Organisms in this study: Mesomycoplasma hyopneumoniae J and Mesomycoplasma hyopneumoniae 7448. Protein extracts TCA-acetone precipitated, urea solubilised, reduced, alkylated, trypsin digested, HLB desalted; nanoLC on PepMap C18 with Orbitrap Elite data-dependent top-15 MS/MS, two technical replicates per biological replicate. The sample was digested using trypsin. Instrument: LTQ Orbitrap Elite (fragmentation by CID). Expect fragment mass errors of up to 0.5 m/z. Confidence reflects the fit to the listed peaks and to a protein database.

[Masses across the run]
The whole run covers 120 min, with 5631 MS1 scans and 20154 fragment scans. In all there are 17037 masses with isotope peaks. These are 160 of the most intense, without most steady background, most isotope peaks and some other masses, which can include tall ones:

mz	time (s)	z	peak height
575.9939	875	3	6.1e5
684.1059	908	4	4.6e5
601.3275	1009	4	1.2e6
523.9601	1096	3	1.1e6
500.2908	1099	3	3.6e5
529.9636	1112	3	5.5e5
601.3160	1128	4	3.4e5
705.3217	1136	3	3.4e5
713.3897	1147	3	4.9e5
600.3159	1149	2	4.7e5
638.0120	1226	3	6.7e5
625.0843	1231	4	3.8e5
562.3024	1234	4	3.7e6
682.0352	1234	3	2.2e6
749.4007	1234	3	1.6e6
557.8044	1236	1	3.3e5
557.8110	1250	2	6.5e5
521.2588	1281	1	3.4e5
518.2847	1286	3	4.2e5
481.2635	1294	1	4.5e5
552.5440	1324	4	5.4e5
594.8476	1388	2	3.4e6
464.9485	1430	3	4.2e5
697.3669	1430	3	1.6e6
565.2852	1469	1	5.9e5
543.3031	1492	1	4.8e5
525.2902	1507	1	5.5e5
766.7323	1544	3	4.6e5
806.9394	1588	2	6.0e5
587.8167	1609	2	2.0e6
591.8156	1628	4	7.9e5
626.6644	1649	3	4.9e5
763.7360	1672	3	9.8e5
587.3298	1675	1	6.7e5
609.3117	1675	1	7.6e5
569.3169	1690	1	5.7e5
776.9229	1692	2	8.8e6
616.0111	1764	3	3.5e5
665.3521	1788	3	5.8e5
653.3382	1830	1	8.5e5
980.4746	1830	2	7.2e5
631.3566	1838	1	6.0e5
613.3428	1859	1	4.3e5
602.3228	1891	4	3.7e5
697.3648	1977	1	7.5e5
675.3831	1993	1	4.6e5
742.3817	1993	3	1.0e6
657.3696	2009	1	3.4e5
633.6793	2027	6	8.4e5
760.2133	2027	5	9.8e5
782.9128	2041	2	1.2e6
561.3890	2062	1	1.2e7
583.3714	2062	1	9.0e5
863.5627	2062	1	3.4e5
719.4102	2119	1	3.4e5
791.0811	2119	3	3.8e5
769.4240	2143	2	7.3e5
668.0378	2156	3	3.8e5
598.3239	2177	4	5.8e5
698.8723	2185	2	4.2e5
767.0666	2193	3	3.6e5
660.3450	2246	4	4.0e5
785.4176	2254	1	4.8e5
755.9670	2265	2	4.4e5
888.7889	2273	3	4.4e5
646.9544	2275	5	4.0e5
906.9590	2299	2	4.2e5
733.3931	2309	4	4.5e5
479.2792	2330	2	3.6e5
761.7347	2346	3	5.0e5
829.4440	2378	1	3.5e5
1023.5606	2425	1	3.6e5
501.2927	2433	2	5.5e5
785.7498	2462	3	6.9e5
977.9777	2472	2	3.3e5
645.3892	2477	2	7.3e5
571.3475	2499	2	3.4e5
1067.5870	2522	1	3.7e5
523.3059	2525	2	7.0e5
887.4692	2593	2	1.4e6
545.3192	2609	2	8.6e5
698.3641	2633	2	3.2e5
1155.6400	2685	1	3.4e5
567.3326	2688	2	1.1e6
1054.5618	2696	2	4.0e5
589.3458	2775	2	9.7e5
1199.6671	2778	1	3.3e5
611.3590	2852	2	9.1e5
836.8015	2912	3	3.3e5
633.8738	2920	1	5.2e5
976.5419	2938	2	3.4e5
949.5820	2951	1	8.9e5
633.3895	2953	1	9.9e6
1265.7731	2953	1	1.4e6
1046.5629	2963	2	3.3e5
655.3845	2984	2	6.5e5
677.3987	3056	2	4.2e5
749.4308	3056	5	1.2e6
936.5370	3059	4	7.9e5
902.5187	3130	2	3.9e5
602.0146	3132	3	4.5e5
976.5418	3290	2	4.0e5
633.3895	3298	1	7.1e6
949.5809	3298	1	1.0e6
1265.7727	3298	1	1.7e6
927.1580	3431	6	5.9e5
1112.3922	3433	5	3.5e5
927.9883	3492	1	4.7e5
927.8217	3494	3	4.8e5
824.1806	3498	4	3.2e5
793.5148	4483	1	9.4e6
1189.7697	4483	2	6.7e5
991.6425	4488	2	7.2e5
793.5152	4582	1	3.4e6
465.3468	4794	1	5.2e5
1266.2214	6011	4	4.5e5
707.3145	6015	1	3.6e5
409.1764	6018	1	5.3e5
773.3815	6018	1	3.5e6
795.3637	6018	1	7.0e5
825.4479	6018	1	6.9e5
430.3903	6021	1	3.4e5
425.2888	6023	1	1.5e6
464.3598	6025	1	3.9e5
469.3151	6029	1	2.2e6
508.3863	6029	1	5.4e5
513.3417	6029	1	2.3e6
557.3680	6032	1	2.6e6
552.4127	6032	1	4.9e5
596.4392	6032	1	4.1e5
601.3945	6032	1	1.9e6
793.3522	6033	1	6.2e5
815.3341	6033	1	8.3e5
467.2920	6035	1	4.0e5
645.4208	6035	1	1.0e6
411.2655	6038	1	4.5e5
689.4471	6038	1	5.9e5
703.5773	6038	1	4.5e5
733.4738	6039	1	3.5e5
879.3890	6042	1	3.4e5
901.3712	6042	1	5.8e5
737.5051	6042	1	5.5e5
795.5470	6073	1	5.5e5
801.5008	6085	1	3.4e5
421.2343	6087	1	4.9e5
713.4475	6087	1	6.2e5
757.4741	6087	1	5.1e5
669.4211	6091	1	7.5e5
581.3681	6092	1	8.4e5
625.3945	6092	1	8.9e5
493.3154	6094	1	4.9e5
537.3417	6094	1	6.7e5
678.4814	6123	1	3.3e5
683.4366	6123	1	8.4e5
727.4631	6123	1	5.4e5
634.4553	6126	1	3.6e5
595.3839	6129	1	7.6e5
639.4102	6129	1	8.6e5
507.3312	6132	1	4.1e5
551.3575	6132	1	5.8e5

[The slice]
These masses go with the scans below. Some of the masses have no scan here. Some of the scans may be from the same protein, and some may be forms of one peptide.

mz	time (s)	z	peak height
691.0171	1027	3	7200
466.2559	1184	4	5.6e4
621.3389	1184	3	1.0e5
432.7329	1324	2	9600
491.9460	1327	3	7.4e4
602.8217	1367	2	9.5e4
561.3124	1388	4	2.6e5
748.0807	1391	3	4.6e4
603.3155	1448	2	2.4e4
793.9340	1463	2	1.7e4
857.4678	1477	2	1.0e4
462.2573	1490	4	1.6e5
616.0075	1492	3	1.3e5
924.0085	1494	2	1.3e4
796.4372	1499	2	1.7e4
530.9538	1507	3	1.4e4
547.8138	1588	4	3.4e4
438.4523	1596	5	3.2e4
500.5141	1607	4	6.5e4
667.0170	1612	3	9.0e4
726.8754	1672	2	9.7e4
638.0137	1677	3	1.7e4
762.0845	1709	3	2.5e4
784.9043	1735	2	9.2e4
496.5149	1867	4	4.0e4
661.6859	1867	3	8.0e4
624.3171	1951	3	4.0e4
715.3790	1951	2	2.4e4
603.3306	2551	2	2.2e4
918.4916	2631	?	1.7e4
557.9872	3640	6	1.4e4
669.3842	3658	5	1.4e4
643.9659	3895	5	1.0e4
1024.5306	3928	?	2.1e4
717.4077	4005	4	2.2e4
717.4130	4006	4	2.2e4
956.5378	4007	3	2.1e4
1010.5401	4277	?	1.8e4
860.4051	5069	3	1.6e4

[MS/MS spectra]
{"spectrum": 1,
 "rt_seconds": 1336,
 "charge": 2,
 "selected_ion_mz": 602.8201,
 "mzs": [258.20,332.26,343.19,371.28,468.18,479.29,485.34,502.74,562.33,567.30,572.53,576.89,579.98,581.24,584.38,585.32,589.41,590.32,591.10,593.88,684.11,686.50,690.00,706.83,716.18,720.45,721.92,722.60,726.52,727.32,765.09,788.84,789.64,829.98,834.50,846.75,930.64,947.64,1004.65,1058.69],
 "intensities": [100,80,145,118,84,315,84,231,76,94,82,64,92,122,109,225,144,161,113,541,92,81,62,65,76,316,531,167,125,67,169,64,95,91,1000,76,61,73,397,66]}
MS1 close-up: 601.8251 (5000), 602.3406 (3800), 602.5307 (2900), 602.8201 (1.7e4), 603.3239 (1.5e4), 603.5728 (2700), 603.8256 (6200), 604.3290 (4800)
Annotated peaks: 332.26 = y3, 479.29 = y4, 720.45 = y6, 834.50 = y7, 947.64 = y8, 1004.65 = y9, 567.30 = y10(2+), 258.20 = b3, 371.28 = b4, 485.34 = b5, 726.52 = b7, 1058.69 = b10, 589.41 = y5-18, 590.32 = y5-17, 343.19 = a4, 593.88 = prec-18(2+)
Sequences that fit: {"AEGINLQFGQK": "99%"}

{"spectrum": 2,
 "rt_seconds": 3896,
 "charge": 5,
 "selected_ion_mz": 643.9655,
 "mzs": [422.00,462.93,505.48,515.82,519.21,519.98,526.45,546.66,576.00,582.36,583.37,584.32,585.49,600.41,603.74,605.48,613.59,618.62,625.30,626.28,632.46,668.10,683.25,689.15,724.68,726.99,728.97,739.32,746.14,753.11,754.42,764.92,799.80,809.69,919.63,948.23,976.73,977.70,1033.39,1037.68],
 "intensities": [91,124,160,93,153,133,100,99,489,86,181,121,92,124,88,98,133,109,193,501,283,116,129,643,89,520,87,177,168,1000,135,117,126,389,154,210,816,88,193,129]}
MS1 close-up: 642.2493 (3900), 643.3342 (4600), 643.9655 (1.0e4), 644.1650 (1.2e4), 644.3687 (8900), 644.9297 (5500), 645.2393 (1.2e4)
Annotated peaks: 632.46 = y5, 668.10 = y11(2+), 724.68 = y12(2+), 753.11 = y13(2+), 809.69 = y14(2+), 919.63 = y16(2+), 613.59 = y16(3+), 948.23 = y17(2+), 976.73 = y18(2+), 1033.39 = y19(2+), 689.15 = y19(3+), 726.99 = y20(3+), 583.37 = b6, 462.93 = b9(2+), 1037.68 = b10, 576.00 = b11(2+), 799.80 = b16(2+)
Sequences that fit: {"AVDPSIKNVIIIGGGYIGIELLEAFHKYGK with an M+1 precursor": "95%"}

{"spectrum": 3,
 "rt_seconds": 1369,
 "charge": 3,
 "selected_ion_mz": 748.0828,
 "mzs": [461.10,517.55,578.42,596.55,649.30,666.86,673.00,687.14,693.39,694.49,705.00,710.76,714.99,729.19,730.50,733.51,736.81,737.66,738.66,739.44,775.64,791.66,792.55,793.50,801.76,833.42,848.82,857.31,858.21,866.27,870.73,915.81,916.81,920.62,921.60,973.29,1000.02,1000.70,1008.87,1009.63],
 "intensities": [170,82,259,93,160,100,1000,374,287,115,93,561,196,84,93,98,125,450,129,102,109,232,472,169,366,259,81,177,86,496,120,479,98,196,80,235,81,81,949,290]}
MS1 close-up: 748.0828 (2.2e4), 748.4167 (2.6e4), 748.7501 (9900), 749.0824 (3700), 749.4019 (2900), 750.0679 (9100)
Annotated peaks: 578.42 = y4, 693.39 = y5, 792.55 = y6, 920.62 = y7, 461.10 = y7(2+), 687.14 = y12(2+), 737.66 = y13(2+), 801.76 = y14(2+), 866.27 = y15(2+), 915.81 = y16(2+), 973.29 = y17(2+), 1008.87 = y18(2+), 673.00 = y18(3+), 710.76 = y19(3+), 870.73 = b8, 775.64 = b15(2+), 833.42 = b16(2+), 596.55 = b12-18(2+), 517.55 = y8(2+) or b15(3+), 694.49 = y5 isotope, 793.50 = y6 isotope, 921.60 = y7 isotope
Sequences that fit: {"ILADVEKTPNGAIKVDQFQR": "99%"}

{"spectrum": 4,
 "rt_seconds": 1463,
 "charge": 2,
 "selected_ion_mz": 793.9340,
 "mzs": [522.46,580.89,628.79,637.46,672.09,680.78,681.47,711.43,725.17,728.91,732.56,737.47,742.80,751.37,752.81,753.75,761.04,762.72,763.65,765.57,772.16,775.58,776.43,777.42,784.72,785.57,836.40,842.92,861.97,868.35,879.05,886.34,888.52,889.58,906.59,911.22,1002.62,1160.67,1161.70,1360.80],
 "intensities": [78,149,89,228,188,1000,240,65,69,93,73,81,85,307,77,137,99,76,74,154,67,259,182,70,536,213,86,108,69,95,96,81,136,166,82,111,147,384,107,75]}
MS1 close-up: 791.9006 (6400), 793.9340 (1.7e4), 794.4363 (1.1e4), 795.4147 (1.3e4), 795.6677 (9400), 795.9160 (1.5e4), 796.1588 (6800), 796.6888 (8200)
Annotated peaks: 522.46 = y4, 751.37 = y7, 888.52 = y8, 1002.62 = y9, 1160.67 = y11, 580.89 = y11(2+), 637.46 = y12(2+), 1360.80 = y13, 737.47 = y14(2+), 836.40 = b8, 672.09 = y13-18(2+), 681.47 = b7-18, 889.58 = b9-18, 680.78 = y13(2+) or y6, 784.72 = prec-18(2+), 1161.70 = y11 isotope
Sequences that fit: {"IISIGTNHAGTSFLR": "99%"}

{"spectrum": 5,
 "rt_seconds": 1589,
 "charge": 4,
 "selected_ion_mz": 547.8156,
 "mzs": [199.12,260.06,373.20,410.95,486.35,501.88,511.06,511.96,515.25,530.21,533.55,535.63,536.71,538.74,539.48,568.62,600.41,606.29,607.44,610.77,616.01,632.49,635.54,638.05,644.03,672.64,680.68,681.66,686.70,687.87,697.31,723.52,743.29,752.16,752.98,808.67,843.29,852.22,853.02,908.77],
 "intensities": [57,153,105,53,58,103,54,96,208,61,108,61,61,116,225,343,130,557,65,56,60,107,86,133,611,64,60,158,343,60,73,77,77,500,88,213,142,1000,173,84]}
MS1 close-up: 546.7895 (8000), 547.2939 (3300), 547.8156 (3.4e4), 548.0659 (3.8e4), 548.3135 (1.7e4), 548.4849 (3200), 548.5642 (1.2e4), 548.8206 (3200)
Annotated peaks: 511.96 = y9(2+), 616.01 = y11(2+), 410.95 = y11(3+), 723.52 = y13(2+), 752.16 = y14(2+), 501.88 = y14(3+), 808.67 = y15(2+), 852.22 = y16(2+), 568.62 = y16(3+), 908.77 = y17(2+), 606.29 = y17(3+), 686.70 = y19(3+), 373.20 = b3, 486.35 = b4, 743.29 = b7, 681.66 = b19(3+), 697.31 = b14-18(2+), 260.06 = y2 or b2, 539.48 = y15(3+) or b10-18(2+), 644.03 = y18(3+) or b18(3+)
Sequences that fit: {"MKIISIGTNHAGTSFLRTLK": "99%"}

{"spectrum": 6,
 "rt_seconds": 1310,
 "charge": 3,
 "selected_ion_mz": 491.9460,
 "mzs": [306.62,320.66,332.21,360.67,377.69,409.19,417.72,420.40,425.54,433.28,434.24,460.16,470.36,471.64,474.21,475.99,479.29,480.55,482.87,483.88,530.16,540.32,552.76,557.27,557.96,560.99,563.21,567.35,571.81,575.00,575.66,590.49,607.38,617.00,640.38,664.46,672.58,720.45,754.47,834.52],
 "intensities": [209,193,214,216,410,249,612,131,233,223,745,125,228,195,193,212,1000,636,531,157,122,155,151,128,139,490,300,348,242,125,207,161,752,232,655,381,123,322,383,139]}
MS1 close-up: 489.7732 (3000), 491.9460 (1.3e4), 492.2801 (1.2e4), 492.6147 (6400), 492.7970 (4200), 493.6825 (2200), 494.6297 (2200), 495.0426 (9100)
Relative to scan 1, the neutral mass is about 269.19 Da heavier. The peaks in common include that scan's y3, y4, y6, y7 and y10(2+). Shifted by that mass: that scan's b4 to 640.38 (b6 here), b5 to 754.47 (b7 here).
Annotated peaks: 332.21 = y3, 479.29 = y4, 607.38 = y5, 720.45 = y6, 360.67 = y6(2+), 834.52 = y7, 417.72 = y7(2+), 474.21 = y8(2+), 567.35 = y10(2+), 470.36 = b4, 640.38 = b6, 320.66 = b6(2+), 754.47 = b7, 377.69 = b7(2+), 434.24 = b8(2+), 571.81 = b10(2+), 664.46 = b12(2+)
Sequences that fit: {"IRAEGINLQFGQK": "99%"}

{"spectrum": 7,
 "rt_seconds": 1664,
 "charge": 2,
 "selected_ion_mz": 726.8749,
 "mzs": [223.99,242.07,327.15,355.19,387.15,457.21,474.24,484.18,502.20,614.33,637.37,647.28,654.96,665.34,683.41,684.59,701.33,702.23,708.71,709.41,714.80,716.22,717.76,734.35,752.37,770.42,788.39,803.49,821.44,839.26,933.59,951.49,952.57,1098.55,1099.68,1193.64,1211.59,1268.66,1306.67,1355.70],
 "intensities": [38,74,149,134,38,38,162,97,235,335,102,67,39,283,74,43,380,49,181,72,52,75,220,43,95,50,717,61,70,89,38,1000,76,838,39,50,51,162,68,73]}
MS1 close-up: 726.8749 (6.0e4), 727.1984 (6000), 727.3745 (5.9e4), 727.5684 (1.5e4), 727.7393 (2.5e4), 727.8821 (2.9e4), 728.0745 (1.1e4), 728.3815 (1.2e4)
Annotated peaks: 614.33 = y5, 701.33 = y6, 788.39 = y7, 951.49 = y8, 1098.55 = y9, 1211.59 = y10, 1268.66 = y11, 1355.70 = y12, 242.07 = b3, 355.19 = b4, 502.20 = b5, 665.34 = b6, 752.37 = b7, 839.26 = b8, 1306.67 = b12, 683.41 = y6-18, 770.42 = y7-18, 933.59 = y8-18, 223.99 = b3-18, 484.18 = b5-18, 647.28 = b6-18, 734.35 = b7-18, 821.44 = b8-18, 327.15 = a4, 474.24 = a5, 637.37 = a6, 717.76 = prec-18(2+), 684.59 = y6-18 isotope, 702.23 = y6 isotope, 952.57 = y8 isotope, 1099.68 = y9 isotope
Sequences that fit: {"PSGLFYSSPEQLK": "99%"}

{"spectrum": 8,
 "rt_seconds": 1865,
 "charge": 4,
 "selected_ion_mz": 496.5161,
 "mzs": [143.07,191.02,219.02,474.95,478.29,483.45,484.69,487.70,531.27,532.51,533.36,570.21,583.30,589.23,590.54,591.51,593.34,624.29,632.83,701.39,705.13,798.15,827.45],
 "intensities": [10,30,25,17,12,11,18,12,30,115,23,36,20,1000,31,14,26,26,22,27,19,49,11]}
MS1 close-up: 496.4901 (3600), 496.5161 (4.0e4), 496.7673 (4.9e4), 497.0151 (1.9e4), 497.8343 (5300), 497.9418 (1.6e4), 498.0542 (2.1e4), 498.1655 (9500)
Annotated peaks: 531.27 = y4, 701.39 = y6, 798.15 = y14(2+), 532.51 = y14(3+), 589.23 = y16(3+), 219.02 = b2, 191.02 = a2
Sequences that fit: {"SMGISVNLEHDVIGIDRK": "90%"}

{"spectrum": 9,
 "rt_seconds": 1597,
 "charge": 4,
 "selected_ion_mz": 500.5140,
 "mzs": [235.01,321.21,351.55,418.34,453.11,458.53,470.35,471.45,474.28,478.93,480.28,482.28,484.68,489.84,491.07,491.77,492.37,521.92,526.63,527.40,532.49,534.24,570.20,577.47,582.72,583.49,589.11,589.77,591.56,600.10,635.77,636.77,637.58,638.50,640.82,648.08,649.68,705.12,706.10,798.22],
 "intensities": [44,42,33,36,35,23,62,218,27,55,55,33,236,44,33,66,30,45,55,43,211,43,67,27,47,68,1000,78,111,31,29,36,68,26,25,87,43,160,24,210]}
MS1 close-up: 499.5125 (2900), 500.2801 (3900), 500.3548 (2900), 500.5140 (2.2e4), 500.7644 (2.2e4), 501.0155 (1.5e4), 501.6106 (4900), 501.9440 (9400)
Compared with scan 8, this peptide measures about 15.99 Da heavier. Shared peaks include scan 8's y14(2+), y14(3+) and y16(3+). Shifted by that mass: that scan's b2 to 235.01.
Annotated peaks: 648.08 = y11(2+), 798.22 = y14(2+), 532.49 = y14(3+), 589.11 = y16(3+), 235.01 = b2, 649.68 = b12(2+), 705.12 = b7 or y12(2+)
Sequences that fit: {"SM[Oxidation]GISVNLEHDVIGIDRK": "99%"}

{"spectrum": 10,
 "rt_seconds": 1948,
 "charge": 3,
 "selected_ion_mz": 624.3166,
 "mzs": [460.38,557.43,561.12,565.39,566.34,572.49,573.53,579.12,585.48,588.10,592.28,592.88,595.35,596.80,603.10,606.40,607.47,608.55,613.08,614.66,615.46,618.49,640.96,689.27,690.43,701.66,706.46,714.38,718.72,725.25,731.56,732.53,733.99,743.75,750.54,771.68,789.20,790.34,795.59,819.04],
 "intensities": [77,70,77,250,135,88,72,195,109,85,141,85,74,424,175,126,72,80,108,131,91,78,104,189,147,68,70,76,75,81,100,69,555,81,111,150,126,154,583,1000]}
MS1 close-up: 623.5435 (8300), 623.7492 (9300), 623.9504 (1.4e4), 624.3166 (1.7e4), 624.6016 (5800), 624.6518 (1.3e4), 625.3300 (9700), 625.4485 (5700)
Annotated peaks: 460.38 = y4, 733.99 = y13(2+), 819.04 = y15(2+), 706.46 = b13(2+), 640.96 = y11(2+) or b12-18(2+), 618.49 = prec-18(3+)
Sequences that fit: {"SM[Oxidation]GISVNLEHDVIGIDR": "90%"}

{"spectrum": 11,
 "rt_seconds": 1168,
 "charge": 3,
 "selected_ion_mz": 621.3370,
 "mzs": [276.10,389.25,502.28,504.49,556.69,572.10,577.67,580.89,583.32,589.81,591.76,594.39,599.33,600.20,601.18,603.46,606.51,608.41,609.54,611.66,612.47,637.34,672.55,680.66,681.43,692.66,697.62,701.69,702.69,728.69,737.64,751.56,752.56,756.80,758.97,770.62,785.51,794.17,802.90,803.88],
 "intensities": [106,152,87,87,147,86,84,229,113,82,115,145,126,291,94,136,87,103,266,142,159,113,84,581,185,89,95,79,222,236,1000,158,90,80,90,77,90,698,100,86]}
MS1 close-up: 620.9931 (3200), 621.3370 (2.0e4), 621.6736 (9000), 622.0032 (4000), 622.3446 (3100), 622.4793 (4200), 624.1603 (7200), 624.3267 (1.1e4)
Compared with scan 4, the neutral mass is about 275.14 Da heavier. Shared peaks include scan 4's y7, y11(2+) and y14(2+).
Annotated peaks: 680.66 = y6, 751.56 = y7, 580.89 = y11(2+), 737.64 = y14(2+), 794.17 = y15(2+), 276.10 = b2, 702.69 = b6, 556.69 = b10(2+), 752.56 = y7 isotope
Sequences that fit: {"M[Oxidation]KIISIGTNHAGTSFLR": "99%"}

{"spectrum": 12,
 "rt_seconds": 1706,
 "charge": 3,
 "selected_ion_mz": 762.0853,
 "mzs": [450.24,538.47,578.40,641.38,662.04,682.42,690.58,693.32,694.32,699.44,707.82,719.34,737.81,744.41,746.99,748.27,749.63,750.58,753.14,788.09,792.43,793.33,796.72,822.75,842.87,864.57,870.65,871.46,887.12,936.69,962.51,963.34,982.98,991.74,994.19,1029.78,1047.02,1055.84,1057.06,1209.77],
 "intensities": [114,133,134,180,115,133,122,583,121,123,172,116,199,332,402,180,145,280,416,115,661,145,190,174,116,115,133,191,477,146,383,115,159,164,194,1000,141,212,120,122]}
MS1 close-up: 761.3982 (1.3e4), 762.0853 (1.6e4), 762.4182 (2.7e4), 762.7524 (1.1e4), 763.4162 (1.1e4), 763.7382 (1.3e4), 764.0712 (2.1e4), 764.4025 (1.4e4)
Against scan 3, this peptide measures about 42.01 Da heavier. Shared peaks include that scan's b8, y4, y5 and y6. Moved by the same mass, divided by the ion's charge: that scan's b15(2+) to 796.72, y7 to 962.51, y12(2+) to 707.82, y14(2+) to 822.75, y15(2+) to 887.12.
Annotated peaks: 450.24 = y3, 578.40 = y4, 693.32 = y5, 792.43 = y6, 962.51 = y7, 538.47 = y8(2+), 707.82 = y12(2+), 822.75 = y14(2+), 887.12 = y15(2+), 936.69 = y16(2+), 994.19 = y17(2+), 1029.78 = y18(2+), 641.38 = b6, 870.65 = b8, 1209.77 = b12, 662.04 = b13(2+), 746.99 = b14(2+), 796.72 = b15(2+), 991.74 = b18(2+), 1055.84 = b19(2+), 694.32 = y5 isotope, 793.33 = y6 isotope, 963.34 = y7 isotope
Sequences that fit: {"ILADVEKTPNGAIK[Acetyl]VDQFQR": "99%"}

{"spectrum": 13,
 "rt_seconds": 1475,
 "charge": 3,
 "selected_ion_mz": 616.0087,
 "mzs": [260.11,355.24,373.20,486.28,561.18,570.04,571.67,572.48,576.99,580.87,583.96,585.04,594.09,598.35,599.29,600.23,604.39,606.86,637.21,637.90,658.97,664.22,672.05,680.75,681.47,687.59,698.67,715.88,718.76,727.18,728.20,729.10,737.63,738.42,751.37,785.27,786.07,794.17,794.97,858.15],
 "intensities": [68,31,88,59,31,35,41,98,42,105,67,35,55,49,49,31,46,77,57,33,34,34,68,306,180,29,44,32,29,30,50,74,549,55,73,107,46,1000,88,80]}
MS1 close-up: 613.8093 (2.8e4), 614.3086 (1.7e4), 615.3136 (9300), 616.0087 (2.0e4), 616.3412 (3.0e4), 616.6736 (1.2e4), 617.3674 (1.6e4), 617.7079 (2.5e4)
Compared with scan 11, this peptide measures about 15.98 Da lighter. The peaks in common include that scan's y7, y11(2+), y14(2+) and y15(2+). Shifted by that mass: that scan's b2 to 260.11.
Annotated peaks: 751.37 = y7, 580.87 = y11(2+), 680.75 = y13(2+), 737.63 = y14(2+), 794.17 = y15(2+), 858.15 = y16(2+), 260.11 = b2, 373.20 = b3, 486.28 = b4, 583.96 = b11(2+), 355.24 = b3-18, 572.48 = y16(3+) or y11-17(2+), 785.27 = y15-18(2+) or y15-17(2+)
Sequences that fit: {"MKIISIGTNHAGTSFLR": "99%"}

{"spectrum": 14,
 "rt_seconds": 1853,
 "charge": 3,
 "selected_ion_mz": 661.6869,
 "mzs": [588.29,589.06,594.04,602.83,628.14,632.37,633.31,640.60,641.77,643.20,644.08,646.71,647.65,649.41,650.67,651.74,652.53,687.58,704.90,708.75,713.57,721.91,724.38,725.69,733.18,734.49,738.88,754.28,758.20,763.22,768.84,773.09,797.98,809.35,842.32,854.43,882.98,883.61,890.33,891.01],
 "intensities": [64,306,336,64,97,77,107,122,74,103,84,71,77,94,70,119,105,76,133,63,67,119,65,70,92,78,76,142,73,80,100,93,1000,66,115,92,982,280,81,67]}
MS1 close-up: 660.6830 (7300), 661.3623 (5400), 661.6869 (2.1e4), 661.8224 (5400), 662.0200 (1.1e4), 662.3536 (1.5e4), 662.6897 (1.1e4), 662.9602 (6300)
Annotated peaks: 588.29 = y5, 704.90 = y12(2+), 754.28 = y13(2+), 797.98 = y14(2+), 854.43 = y15(2+), 882.98 = y16(2+), 589.06 = y16(3+)
Sequences that fit: {"SMGISVNLEHDVIGIDRK": "90%"}

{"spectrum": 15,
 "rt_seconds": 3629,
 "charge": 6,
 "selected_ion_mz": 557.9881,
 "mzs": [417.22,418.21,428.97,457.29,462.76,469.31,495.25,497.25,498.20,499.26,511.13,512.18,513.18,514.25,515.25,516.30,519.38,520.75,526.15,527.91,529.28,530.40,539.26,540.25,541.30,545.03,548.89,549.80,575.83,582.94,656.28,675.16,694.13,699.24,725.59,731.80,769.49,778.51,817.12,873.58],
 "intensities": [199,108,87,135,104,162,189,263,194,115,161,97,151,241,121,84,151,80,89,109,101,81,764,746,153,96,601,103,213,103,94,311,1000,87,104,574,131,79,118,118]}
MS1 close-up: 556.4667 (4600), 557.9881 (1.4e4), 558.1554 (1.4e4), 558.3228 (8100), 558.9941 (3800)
Annotated peaks: 495.25 = y4, 817.12 = y14(2+), 873.58 = y15(2+), 675.16 = y18(3+), 694.13 = y19(3+), 462.76 = b9(2+), 519.38 = b10(2+), 575.83 = b11(2+), 731.80 = y20(3+) or y12(2+)
Sequences that fit: {"AVDPSIKNVIIIGGGYIGIELLEAFHKYGKK": "90%"}

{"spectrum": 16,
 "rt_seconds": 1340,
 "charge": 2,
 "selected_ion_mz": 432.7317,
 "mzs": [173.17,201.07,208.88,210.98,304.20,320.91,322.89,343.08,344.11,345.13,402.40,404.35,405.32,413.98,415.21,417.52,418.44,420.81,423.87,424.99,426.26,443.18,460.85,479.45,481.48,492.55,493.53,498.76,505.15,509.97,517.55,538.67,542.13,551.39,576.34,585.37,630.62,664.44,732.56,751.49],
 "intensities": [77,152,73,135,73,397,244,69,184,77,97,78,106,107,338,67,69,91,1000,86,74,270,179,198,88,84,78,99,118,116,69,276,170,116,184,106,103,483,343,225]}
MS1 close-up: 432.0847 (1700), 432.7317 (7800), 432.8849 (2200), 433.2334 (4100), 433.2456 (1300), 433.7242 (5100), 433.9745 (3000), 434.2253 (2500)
Annotated peaks: 551.39 = y4, 664.44 = y5, 751.49 = y6, 201.07 = b2, 585.37 = b5, 732.56 = b6, 173.17 = a2, 423.87 = prec-18(2+)
Sequences that fit: {"LSLRDFN": "85%"}

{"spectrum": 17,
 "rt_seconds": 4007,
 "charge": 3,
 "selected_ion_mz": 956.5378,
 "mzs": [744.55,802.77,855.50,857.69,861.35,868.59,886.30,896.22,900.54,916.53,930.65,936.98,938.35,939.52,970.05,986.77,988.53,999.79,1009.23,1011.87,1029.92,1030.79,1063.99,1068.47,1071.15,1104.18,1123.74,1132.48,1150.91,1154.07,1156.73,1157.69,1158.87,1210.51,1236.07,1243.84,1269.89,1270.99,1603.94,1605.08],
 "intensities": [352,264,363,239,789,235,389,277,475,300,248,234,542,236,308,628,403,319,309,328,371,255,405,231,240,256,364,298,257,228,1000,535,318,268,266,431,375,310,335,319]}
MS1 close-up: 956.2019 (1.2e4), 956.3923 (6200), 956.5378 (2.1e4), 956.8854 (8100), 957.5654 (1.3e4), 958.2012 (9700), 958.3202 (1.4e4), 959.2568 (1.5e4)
Annotated peaks: 744.55 = y6, 857.69 = y7, 986.77 = y8, 1156.73 = y10, 1269.89 = y11, 1603.94 = y15, 802.77 = y15(2+), 861.35 = y24(3+), 1150.91 = b11, 1157.69 = y10 isotope, 1270.99 = y11 isotope, 1605.08 = y15 isotope
Sequences that fit: {"AVDPSIKNVIIIGGGYIGIELLEAFHK with an M+1 precursor": "65%", "AVDPSIKN[Deamidated]VIIIGGGYIGIELLEAFHK": "25%"}
The 1 Da shift has two readings: isotope or deamidation.

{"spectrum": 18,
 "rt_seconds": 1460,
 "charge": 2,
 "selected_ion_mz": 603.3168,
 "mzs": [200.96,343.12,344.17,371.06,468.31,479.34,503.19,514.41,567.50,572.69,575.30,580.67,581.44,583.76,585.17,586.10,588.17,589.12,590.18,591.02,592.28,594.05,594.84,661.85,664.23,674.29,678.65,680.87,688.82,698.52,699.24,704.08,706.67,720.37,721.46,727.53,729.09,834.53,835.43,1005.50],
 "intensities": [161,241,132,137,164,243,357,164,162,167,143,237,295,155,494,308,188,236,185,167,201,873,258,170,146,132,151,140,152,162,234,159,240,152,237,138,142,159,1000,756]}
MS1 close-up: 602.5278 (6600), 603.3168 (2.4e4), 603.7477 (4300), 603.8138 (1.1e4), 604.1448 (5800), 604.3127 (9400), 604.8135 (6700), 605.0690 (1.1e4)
Annotated peaks: 479.34 = y4, 721.46 = y6, 835.43 = y7, 1005.50 = y9, 503.19 = y9(2+), 200.96 = b2, 371.06 = b4, 727.53 = b7, 468.31 = b5-17, 581.44 = b6-17, 343.12 = a4, 594.05 = prec-18(2+)
Sequences that fit: {"AEGINLQ[Deamidated]FGQK": "50%", "AEGIN[Deamidated]LQFGQK": "45%"}
Too few site-determining ions to place the modification firmly.

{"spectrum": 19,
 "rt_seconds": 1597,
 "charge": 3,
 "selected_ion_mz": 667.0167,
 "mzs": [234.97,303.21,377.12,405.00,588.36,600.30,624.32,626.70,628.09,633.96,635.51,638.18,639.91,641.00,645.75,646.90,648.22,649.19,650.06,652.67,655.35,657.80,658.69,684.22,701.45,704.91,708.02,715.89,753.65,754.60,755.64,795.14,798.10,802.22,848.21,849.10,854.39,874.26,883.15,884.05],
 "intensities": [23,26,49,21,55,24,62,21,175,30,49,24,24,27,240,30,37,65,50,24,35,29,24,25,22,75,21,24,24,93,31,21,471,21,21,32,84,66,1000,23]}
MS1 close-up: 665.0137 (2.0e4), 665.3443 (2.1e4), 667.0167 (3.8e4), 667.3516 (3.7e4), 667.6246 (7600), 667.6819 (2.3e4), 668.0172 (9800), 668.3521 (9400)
Against scan 14, this peptide measures about 15.99 Da heavier. The peaks in common include scan 14's y5, y12(2+), y13(2+), y14(2+), y15(2+) and y16(2+).
Annotated peaks: 303.21 = y2, 588.36 = y5, 701.45 = y6, 704.91 = y12(2+), 754.60 = y13(2+), 798.10 = y14(2+), 854.39 = y15(2+), 883.15 = y16(2+), 234.97 = b2, 600.30 = b11(2+), 849.10 = b16(2+)
Sequences that fit: {"SM[Oxidation]GISVNLEHDVIGIDRK": "99%"}

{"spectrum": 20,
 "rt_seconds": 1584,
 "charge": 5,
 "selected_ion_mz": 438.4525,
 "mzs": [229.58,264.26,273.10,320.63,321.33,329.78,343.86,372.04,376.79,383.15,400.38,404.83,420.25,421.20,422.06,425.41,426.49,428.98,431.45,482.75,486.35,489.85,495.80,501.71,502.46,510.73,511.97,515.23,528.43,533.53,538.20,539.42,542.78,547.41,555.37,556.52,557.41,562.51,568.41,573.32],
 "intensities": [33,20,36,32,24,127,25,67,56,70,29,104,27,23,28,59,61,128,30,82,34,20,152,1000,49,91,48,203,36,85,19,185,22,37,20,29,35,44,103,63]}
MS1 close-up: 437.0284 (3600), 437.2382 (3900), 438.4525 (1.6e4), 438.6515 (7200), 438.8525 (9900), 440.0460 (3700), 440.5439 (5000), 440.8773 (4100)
Same neutral mass as scan 5, in a different charge state and at about the same time. The peaks in common include that scan's b4, y14(3+) and y16(3+).
Annotated peaks: 482.75 = y13(3+), 501.71 = y14(3+), 568.41 = y16(3+), 486.35 = b4, 573.32 = b5, 539.42 = b10-18(2+) or y15(3+)
Sequences that fit: {"MKIISIGTNHAGTSFLRTLK": "90%"}

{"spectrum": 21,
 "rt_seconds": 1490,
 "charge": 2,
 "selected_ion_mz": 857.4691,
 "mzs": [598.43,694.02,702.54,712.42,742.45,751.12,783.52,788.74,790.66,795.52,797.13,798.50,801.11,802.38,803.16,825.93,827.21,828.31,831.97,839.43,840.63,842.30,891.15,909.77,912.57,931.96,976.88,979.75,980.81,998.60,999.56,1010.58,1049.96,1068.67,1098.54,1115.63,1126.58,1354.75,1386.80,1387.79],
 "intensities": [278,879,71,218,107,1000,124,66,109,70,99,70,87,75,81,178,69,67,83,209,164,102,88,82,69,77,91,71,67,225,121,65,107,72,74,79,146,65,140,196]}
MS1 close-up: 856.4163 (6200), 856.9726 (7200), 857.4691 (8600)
Annotated peaks: 598.43 = y5, 712.42 = y6, 783.52 = y7, 998.60 = y9, 1126.58 = y10, 1386.80 = y12, 694.02 = y12(2+), 751.12 = y13(2+), 802.38 = b7, 1115.63 = b10, 798.50 = y14-18(2+), 912.57 = b8-18, 1098.54 = b10-17, 999.56 = y9 isotope
Sequences that fit: {"VINPYQSQANPILQK with an M+1 precursor": "70%"}

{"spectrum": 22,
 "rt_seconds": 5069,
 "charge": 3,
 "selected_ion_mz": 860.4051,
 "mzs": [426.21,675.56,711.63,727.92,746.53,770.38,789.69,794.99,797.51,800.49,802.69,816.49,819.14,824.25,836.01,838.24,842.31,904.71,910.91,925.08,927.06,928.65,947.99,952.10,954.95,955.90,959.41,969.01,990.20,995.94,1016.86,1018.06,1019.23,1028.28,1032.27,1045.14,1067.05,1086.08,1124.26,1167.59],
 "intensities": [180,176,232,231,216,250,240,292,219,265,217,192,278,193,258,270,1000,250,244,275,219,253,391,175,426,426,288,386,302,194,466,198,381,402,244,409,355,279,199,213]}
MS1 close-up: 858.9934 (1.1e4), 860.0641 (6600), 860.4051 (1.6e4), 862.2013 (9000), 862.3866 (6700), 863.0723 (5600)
Annotated peaks: -
Sequences that fit: no peptide assigned

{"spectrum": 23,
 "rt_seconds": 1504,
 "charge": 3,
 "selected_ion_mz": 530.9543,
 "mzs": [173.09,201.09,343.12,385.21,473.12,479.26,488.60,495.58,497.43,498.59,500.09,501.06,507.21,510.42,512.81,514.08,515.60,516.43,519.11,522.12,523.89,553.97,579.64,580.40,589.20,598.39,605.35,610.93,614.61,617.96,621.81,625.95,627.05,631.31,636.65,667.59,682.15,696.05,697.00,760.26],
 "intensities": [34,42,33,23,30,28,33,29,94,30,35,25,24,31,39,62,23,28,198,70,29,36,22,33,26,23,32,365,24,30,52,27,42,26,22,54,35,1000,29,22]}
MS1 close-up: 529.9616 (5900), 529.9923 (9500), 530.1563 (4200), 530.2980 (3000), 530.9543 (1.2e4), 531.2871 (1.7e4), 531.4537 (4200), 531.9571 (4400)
Annotated peaks: 497.43 = y8(2+), 553.97 = y9(2+), 610.93 = y10(2+), 667.59 = y11(2+), 696.05 = y12(2+), 201.09 = b2, 598.39 = b6, 173.09 = a2
Sequences that fit: {"AEGINLQFGQKVMR": "90%"}

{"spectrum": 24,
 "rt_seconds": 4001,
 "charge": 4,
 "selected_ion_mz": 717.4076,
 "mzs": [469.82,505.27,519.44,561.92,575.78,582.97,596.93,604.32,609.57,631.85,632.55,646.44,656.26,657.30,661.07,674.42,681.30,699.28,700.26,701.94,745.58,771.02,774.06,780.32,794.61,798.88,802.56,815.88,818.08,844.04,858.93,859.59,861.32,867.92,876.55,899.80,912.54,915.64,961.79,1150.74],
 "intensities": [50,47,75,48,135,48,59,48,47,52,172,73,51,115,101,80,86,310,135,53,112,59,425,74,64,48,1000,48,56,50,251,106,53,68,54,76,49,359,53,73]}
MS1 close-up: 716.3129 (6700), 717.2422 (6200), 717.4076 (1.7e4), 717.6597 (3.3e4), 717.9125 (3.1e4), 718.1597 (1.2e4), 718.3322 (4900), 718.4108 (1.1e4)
Annotated peaks: 745.58 = y13(2+), 774.06 = y14(2+), 802.56 = y15(2+), 858.93 = y16(2+), 915.64 = y17(2+), 519.44 = b10(2+), 1150.74 = b11, 575.78 = b11(2+), 632.55 = b12(2+), 661.07 = b13(2+), 681.30 = y19(3+) or b14-17(2+)
Sequences that fit: {"AVDPSIKNVIIIGGGYIGIELLEAFHK": "90%"}

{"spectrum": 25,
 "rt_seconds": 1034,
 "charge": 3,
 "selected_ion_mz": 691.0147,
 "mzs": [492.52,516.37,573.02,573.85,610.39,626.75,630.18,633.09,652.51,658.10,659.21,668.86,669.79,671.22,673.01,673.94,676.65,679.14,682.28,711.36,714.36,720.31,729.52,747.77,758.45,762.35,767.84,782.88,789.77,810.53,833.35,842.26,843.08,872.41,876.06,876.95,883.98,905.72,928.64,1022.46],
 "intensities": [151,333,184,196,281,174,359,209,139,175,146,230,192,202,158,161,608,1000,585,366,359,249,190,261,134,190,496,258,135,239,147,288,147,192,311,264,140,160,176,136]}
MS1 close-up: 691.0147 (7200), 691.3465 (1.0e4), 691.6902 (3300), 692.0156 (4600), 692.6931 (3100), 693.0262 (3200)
Annotated peaks: 762.35 = y6, 833.35 = y7, 516.37 = y9(2+), 630.18 = y11(2+), 720.31 = b13(2+)
Sequences that fit: {"ELQQEKGLNPTAEEISER": "90%"}

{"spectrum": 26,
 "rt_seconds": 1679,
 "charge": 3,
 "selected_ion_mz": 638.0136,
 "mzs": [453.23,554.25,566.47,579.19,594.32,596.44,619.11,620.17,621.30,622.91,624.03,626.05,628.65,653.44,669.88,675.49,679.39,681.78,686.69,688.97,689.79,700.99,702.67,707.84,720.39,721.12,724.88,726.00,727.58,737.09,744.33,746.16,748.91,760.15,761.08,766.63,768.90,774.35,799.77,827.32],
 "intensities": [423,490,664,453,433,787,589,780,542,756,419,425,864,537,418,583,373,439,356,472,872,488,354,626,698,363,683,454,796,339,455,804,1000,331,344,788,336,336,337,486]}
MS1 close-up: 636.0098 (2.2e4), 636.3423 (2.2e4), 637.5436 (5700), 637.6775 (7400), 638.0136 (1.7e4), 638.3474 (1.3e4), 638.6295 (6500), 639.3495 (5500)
Annotated peaks: 453.23 = y3, 554.25 = y4, 653.44 = y5, 766.63 = y6, 596.44 = y10(2+), 720.39 = b6, 679.39 = b12(2+)
Sequences that fit: {"TLKTIYPQAELVTYDR with an M+1 precursor": "65%"}

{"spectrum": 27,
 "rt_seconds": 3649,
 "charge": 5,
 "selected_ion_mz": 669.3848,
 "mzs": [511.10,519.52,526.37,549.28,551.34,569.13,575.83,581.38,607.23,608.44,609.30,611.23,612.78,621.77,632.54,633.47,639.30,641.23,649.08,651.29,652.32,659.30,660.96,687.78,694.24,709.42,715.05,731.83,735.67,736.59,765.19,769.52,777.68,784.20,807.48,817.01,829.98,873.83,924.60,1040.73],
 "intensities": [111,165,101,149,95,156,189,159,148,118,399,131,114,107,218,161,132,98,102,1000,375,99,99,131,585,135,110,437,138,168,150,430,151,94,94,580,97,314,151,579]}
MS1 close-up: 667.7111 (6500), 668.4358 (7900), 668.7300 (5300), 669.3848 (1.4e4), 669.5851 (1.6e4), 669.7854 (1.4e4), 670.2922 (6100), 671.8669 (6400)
The same neutral mass as scan 15, in a different charge state and at about the same time. The peaks in common include scan 15's b10(2+), b11(2+), y14(2+), y15(2+) and y19(3+).
Annotated peaks: 817.01 = y14(2+), 873.83 = y15(2+), 1040.73 = y19(2+), 694.24 = y19(3+), 769.52 = y21(3+), 924.60 = b9, 519.52 = b10(2+), 575.83 = b11(2+), 632.54 = b12(2+), 660.96 = b13(2+), 731.83 = y20(3+) or y12(2+), 807.48 = b8-18 or y22(3+)
Sequences that fit: {"AVDPSIKNVIIIGGGYIGIELLEAFHKYGKK": "90%"}

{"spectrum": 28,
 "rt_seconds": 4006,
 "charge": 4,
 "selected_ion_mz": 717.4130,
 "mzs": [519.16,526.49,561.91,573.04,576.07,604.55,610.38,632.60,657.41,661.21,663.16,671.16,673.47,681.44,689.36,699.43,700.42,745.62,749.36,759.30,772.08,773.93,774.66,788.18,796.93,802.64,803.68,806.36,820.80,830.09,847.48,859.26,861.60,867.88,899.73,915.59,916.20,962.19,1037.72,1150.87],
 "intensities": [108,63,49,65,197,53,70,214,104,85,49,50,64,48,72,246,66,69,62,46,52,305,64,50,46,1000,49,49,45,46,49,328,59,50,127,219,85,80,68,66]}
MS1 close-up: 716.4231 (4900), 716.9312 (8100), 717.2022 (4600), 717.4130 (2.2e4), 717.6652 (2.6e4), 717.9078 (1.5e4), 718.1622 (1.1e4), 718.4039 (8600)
The same precursor as scan 24 and at about the same time. The peaks in common include that scan's b11(2+), b12(2+), b13(2+), y13(2+), y14(2+), y15(2+), y16(2+) and y17(2+).
Annotated peaks: 745.62 = y13(2+), 773.93 = y14(2+), 802.64 = y15(2+), 859.26 = y16(2+), 915.59 = y17(2+), 899.73 = y25(3+), 1037.72 = b10, 519.16 = b10(2+), 1150.87 = b11, 576.07 = b11(2+), 632.60 = b12(2+), 661.21 = b13(2+), 689.36 = b14(2+)
Sequences that fit: {"AVDPSIKNVIIIGGGYIGIELLEAFHK": "90%"}

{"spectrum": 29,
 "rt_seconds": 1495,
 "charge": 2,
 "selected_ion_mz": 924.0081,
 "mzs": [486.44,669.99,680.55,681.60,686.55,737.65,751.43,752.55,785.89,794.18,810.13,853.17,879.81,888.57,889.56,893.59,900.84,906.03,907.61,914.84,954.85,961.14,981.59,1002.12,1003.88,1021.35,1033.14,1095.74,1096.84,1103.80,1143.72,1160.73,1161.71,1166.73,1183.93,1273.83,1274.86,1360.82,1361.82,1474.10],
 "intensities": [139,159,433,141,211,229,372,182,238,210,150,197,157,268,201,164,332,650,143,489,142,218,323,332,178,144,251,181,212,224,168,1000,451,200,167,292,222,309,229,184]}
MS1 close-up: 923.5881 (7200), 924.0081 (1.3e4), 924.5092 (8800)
Annotated peaks: 680.55 = y6, 751.43 = y7, 888.57 = y8, 1103.80 = y10, 1160.73 = y11, 1273.83 = y12, 1360.82 = y13, 737.65 = y14(2+), 794.18 = y15(2+), 486.44 = b4, 686.55 = b6, 1095.74 = b10, 1166.73 = b11, 1143.72 = y11-17, 914.84 = prec-18(2+), 681.60 = y6 isotope, 752.55 = y7 isotope, 1161.71 = y11 isotope, 1274.86 = y12 isotope, 1361.82 = y13 isotope
Sequences that fit: {"MKIISIGTNHAGTSFLR with an M+1 precursor": "99%"}

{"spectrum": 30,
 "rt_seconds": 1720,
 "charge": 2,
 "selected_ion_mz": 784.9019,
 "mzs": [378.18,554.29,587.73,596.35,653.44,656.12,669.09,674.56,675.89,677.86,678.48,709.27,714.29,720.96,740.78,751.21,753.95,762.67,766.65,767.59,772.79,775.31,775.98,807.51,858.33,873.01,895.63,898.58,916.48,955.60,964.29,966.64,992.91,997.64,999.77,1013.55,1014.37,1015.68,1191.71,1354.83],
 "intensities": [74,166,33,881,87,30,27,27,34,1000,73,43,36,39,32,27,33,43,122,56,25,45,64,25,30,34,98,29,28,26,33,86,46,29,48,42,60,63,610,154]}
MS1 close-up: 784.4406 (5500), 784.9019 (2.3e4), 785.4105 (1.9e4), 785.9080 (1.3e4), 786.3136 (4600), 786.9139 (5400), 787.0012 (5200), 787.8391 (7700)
Annotated peaks: 554.29 = y4, 653.44 = y5, 766.65 = y6, 895.63 = y7, 966.64 = y8, 1191.71 = y10, 596.35 = y10(2+), 1354.83 = y11, 677.86 = y11(2+), 378.18 = b3, 674.56 = b6, 916.48 = b8, 1015.68 = b9, 898.58 = b8-18, 997.64 = b9-18, 775.98 = prec-18(2+), 767.59 = y6 isotope
Sequences that fit: {"TIYPQAELVTYDR": "99%"}

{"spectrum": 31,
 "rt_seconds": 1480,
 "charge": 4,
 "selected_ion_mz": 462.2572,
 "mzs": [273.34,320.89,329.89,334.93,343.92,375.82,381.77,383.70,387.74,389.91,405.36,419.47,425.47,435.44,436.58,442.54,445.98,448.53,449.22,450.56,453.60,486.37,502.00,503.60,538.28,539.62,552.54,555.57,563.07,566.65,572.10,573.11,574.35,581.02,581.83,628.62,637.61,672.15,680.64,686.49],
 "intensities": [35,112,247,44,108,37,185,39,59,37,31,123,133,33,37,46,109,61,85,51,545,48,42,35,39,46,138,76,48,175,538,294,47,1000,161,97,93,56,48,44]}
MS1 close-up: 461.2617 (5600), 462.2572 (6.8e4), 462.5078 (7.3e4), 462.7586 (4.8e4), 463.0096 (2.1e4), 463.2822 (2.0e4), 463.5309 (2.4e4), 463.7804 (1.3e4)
Compared with scan 5, the neutral mass is about 342.23 Da lighter. Recurring here: that scan's b4. Shifted by that mass, divided by the ion's charge: that scan's y13(2+) to 552.54 (y10(2+) here), y14(2+) to 581.02 (y11(2+) here), y15(2+) to 637.61 (y12(2+) here).
Annotated peaks: 435.44 = y3, 502.00 = y9(2+), 552.54 = y10(2+), 581.02 = y11(2+), 637.61 = y12(2+), 425.47 = y12(3+), 486.37 = b4, 686.49 = b6, 343.92 = b6(2+), 628.62 = y12-18(2+)
Sequences that fit: {"MKIISIGTNHAGTSFLR": "99%"}

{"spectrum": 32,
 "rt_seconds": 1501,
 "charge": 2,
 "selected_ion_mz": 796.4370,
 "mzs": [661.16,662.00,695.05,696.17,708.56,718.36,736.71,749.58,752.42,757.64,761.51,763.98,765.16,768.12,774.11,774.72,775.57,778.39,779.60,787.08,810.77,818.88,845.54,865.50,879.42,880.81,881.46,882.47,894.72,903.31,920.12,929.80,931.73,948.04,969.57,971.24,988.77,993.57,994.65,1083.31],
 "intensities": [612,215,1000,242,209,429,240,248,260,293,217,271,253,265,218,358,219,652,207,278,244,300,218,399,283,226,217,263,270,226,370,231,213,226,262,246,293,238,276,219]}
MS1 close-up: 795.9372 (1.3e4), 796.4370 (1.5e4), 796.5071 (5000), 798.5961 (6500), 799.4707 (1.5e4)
Annotated peaks: 661.16 = y5, 718.36 = y6, 865.50 = y7, 993.57 = y8, 787.08 = prec-18(2+), 662.00 = y5 isotope
Sequences that fit: {"AEGINLQFGQKVMR with an M+1 precursor": "65%"}

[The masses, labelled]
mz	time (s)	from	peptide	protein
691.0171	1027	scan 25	ELQQEKGLNPTAEEISER	rpoD
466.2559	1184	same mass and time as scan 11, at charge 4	M[Oxidation]KIISIGTNHAGTSFLR	nox
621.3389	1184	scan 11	M[Oxidation]KIISIGTNHAGTSFLR	nox
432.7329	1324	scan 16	LSLRDFN	rpoD
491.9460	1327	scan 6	IRAEGINLQFGQK	nox
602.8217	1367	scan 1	AEGINLQFGQK	nox
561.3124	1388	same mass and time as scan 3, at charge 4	ILADVEKTPNGAIKVDQFQR	nox
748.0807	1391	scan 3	ILADVEKTPNGAIKVDQFQR	nox
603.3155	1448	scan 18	AEGINLQ[Deamidated]FGQK (site uncertain)	nox
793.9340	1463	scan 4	IISIGTNHAGTSFLR	nox
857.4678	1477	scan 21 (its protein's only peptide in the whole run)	VINPYQSQANPILQK with an M+1 precursor (uncertain)	sgaE, if the peptide is right (rests on one peptide)
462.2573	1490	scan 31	MKIISIGTNHAGTSFLR	nox
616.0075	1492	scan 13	MKIISIGTNHAGTSFLR	nox
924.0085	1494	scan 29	MKIISIGTNHAGTSFLR with an M+1 precursor	nox
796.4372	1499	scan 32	AEGINLQFGQKVMR with an M+1 precursor (uncertain)	nox, if the peptide is right
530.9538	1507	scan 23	AEGINLQFGQKVMR	nox
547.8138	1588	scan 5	MKIISIGTNHAGTSFLRTLK	nox
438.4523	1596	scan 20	MKIISIGTNHAGTSFLRTLK	nox
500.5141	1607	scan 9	SM[Oxidation]GISVNLEHDVIGIDRK	nox
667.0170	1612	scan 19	SM[Oxidation]GISVNLEHDVIGIDRK	nox
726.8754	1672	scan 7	PSGLFYSSPEQLK	nox
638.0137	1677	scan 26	TLKTIYPQAELVTYDR with an M+1 precursor (uncertain)	nox, if the peptide is right
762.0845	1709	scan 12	ILADVEKTPNGAIK[Acetyl]VDQFQR	nox
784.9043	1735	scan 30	TIYPQAELVTYDR	nox
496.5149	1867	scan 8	SMGISVNLEHDVIGIDRK	nox
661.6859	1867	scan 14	SMGISVNLEHDVIGIDRK	nox
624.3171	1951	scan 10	SM[Oxidation]GISVNLEHDVIGIDR	nox
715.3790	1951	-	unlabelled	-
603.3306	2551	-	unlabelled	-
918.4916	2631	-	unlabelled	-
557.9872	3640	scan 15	AVDPSIKNVIIIGGGYIGIELLEAFHKYGKK	nox
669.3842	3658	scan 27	AVDPSIKNVIIIGGGYIGIELLEAFHKYGKK	nox
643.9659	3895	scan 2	AVDPSIKNVIIIGGGYIGIELLEAFHKYGK with an M+1 precursor	nox
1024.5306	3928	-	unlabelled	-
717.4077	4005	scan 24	AVDPSIKNVIIIGGGYIGIELLEAFHK	nox
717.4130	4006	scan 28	AVDPSIKNVIIIGGGYIGIELLEAFHK	nox
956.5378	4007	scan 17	AVDPSIKNVIIIGGGYIGIELLEAFHK with an M+1 precursor (uncertain)	nox
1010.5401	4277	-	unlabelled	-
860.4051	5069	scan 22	unlabelled	-

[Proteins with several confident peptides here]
- Scans 1, 2, 3, 4, 5, 6, 7, 8, 9, 10, 11, 12, 13, 14, 15, 17, 18, 19, 20, 23, 24, 27, 28, 29, 30 and 31: 14 peptides of NADH oxidase (nox, Q4A8T0). These scans cover residues 1-33, 55-85, 144-174, 201-216 and 253-272 of its 460 residues. Scans 26 and 32 may belong here too.
- Scans 16 and 25: 2 peptides of DNA-directed RNA polymerase sigma factor (rpoD, Q4A8V2). These scans cover residues 525-542 and 670-676 of its 676 residues.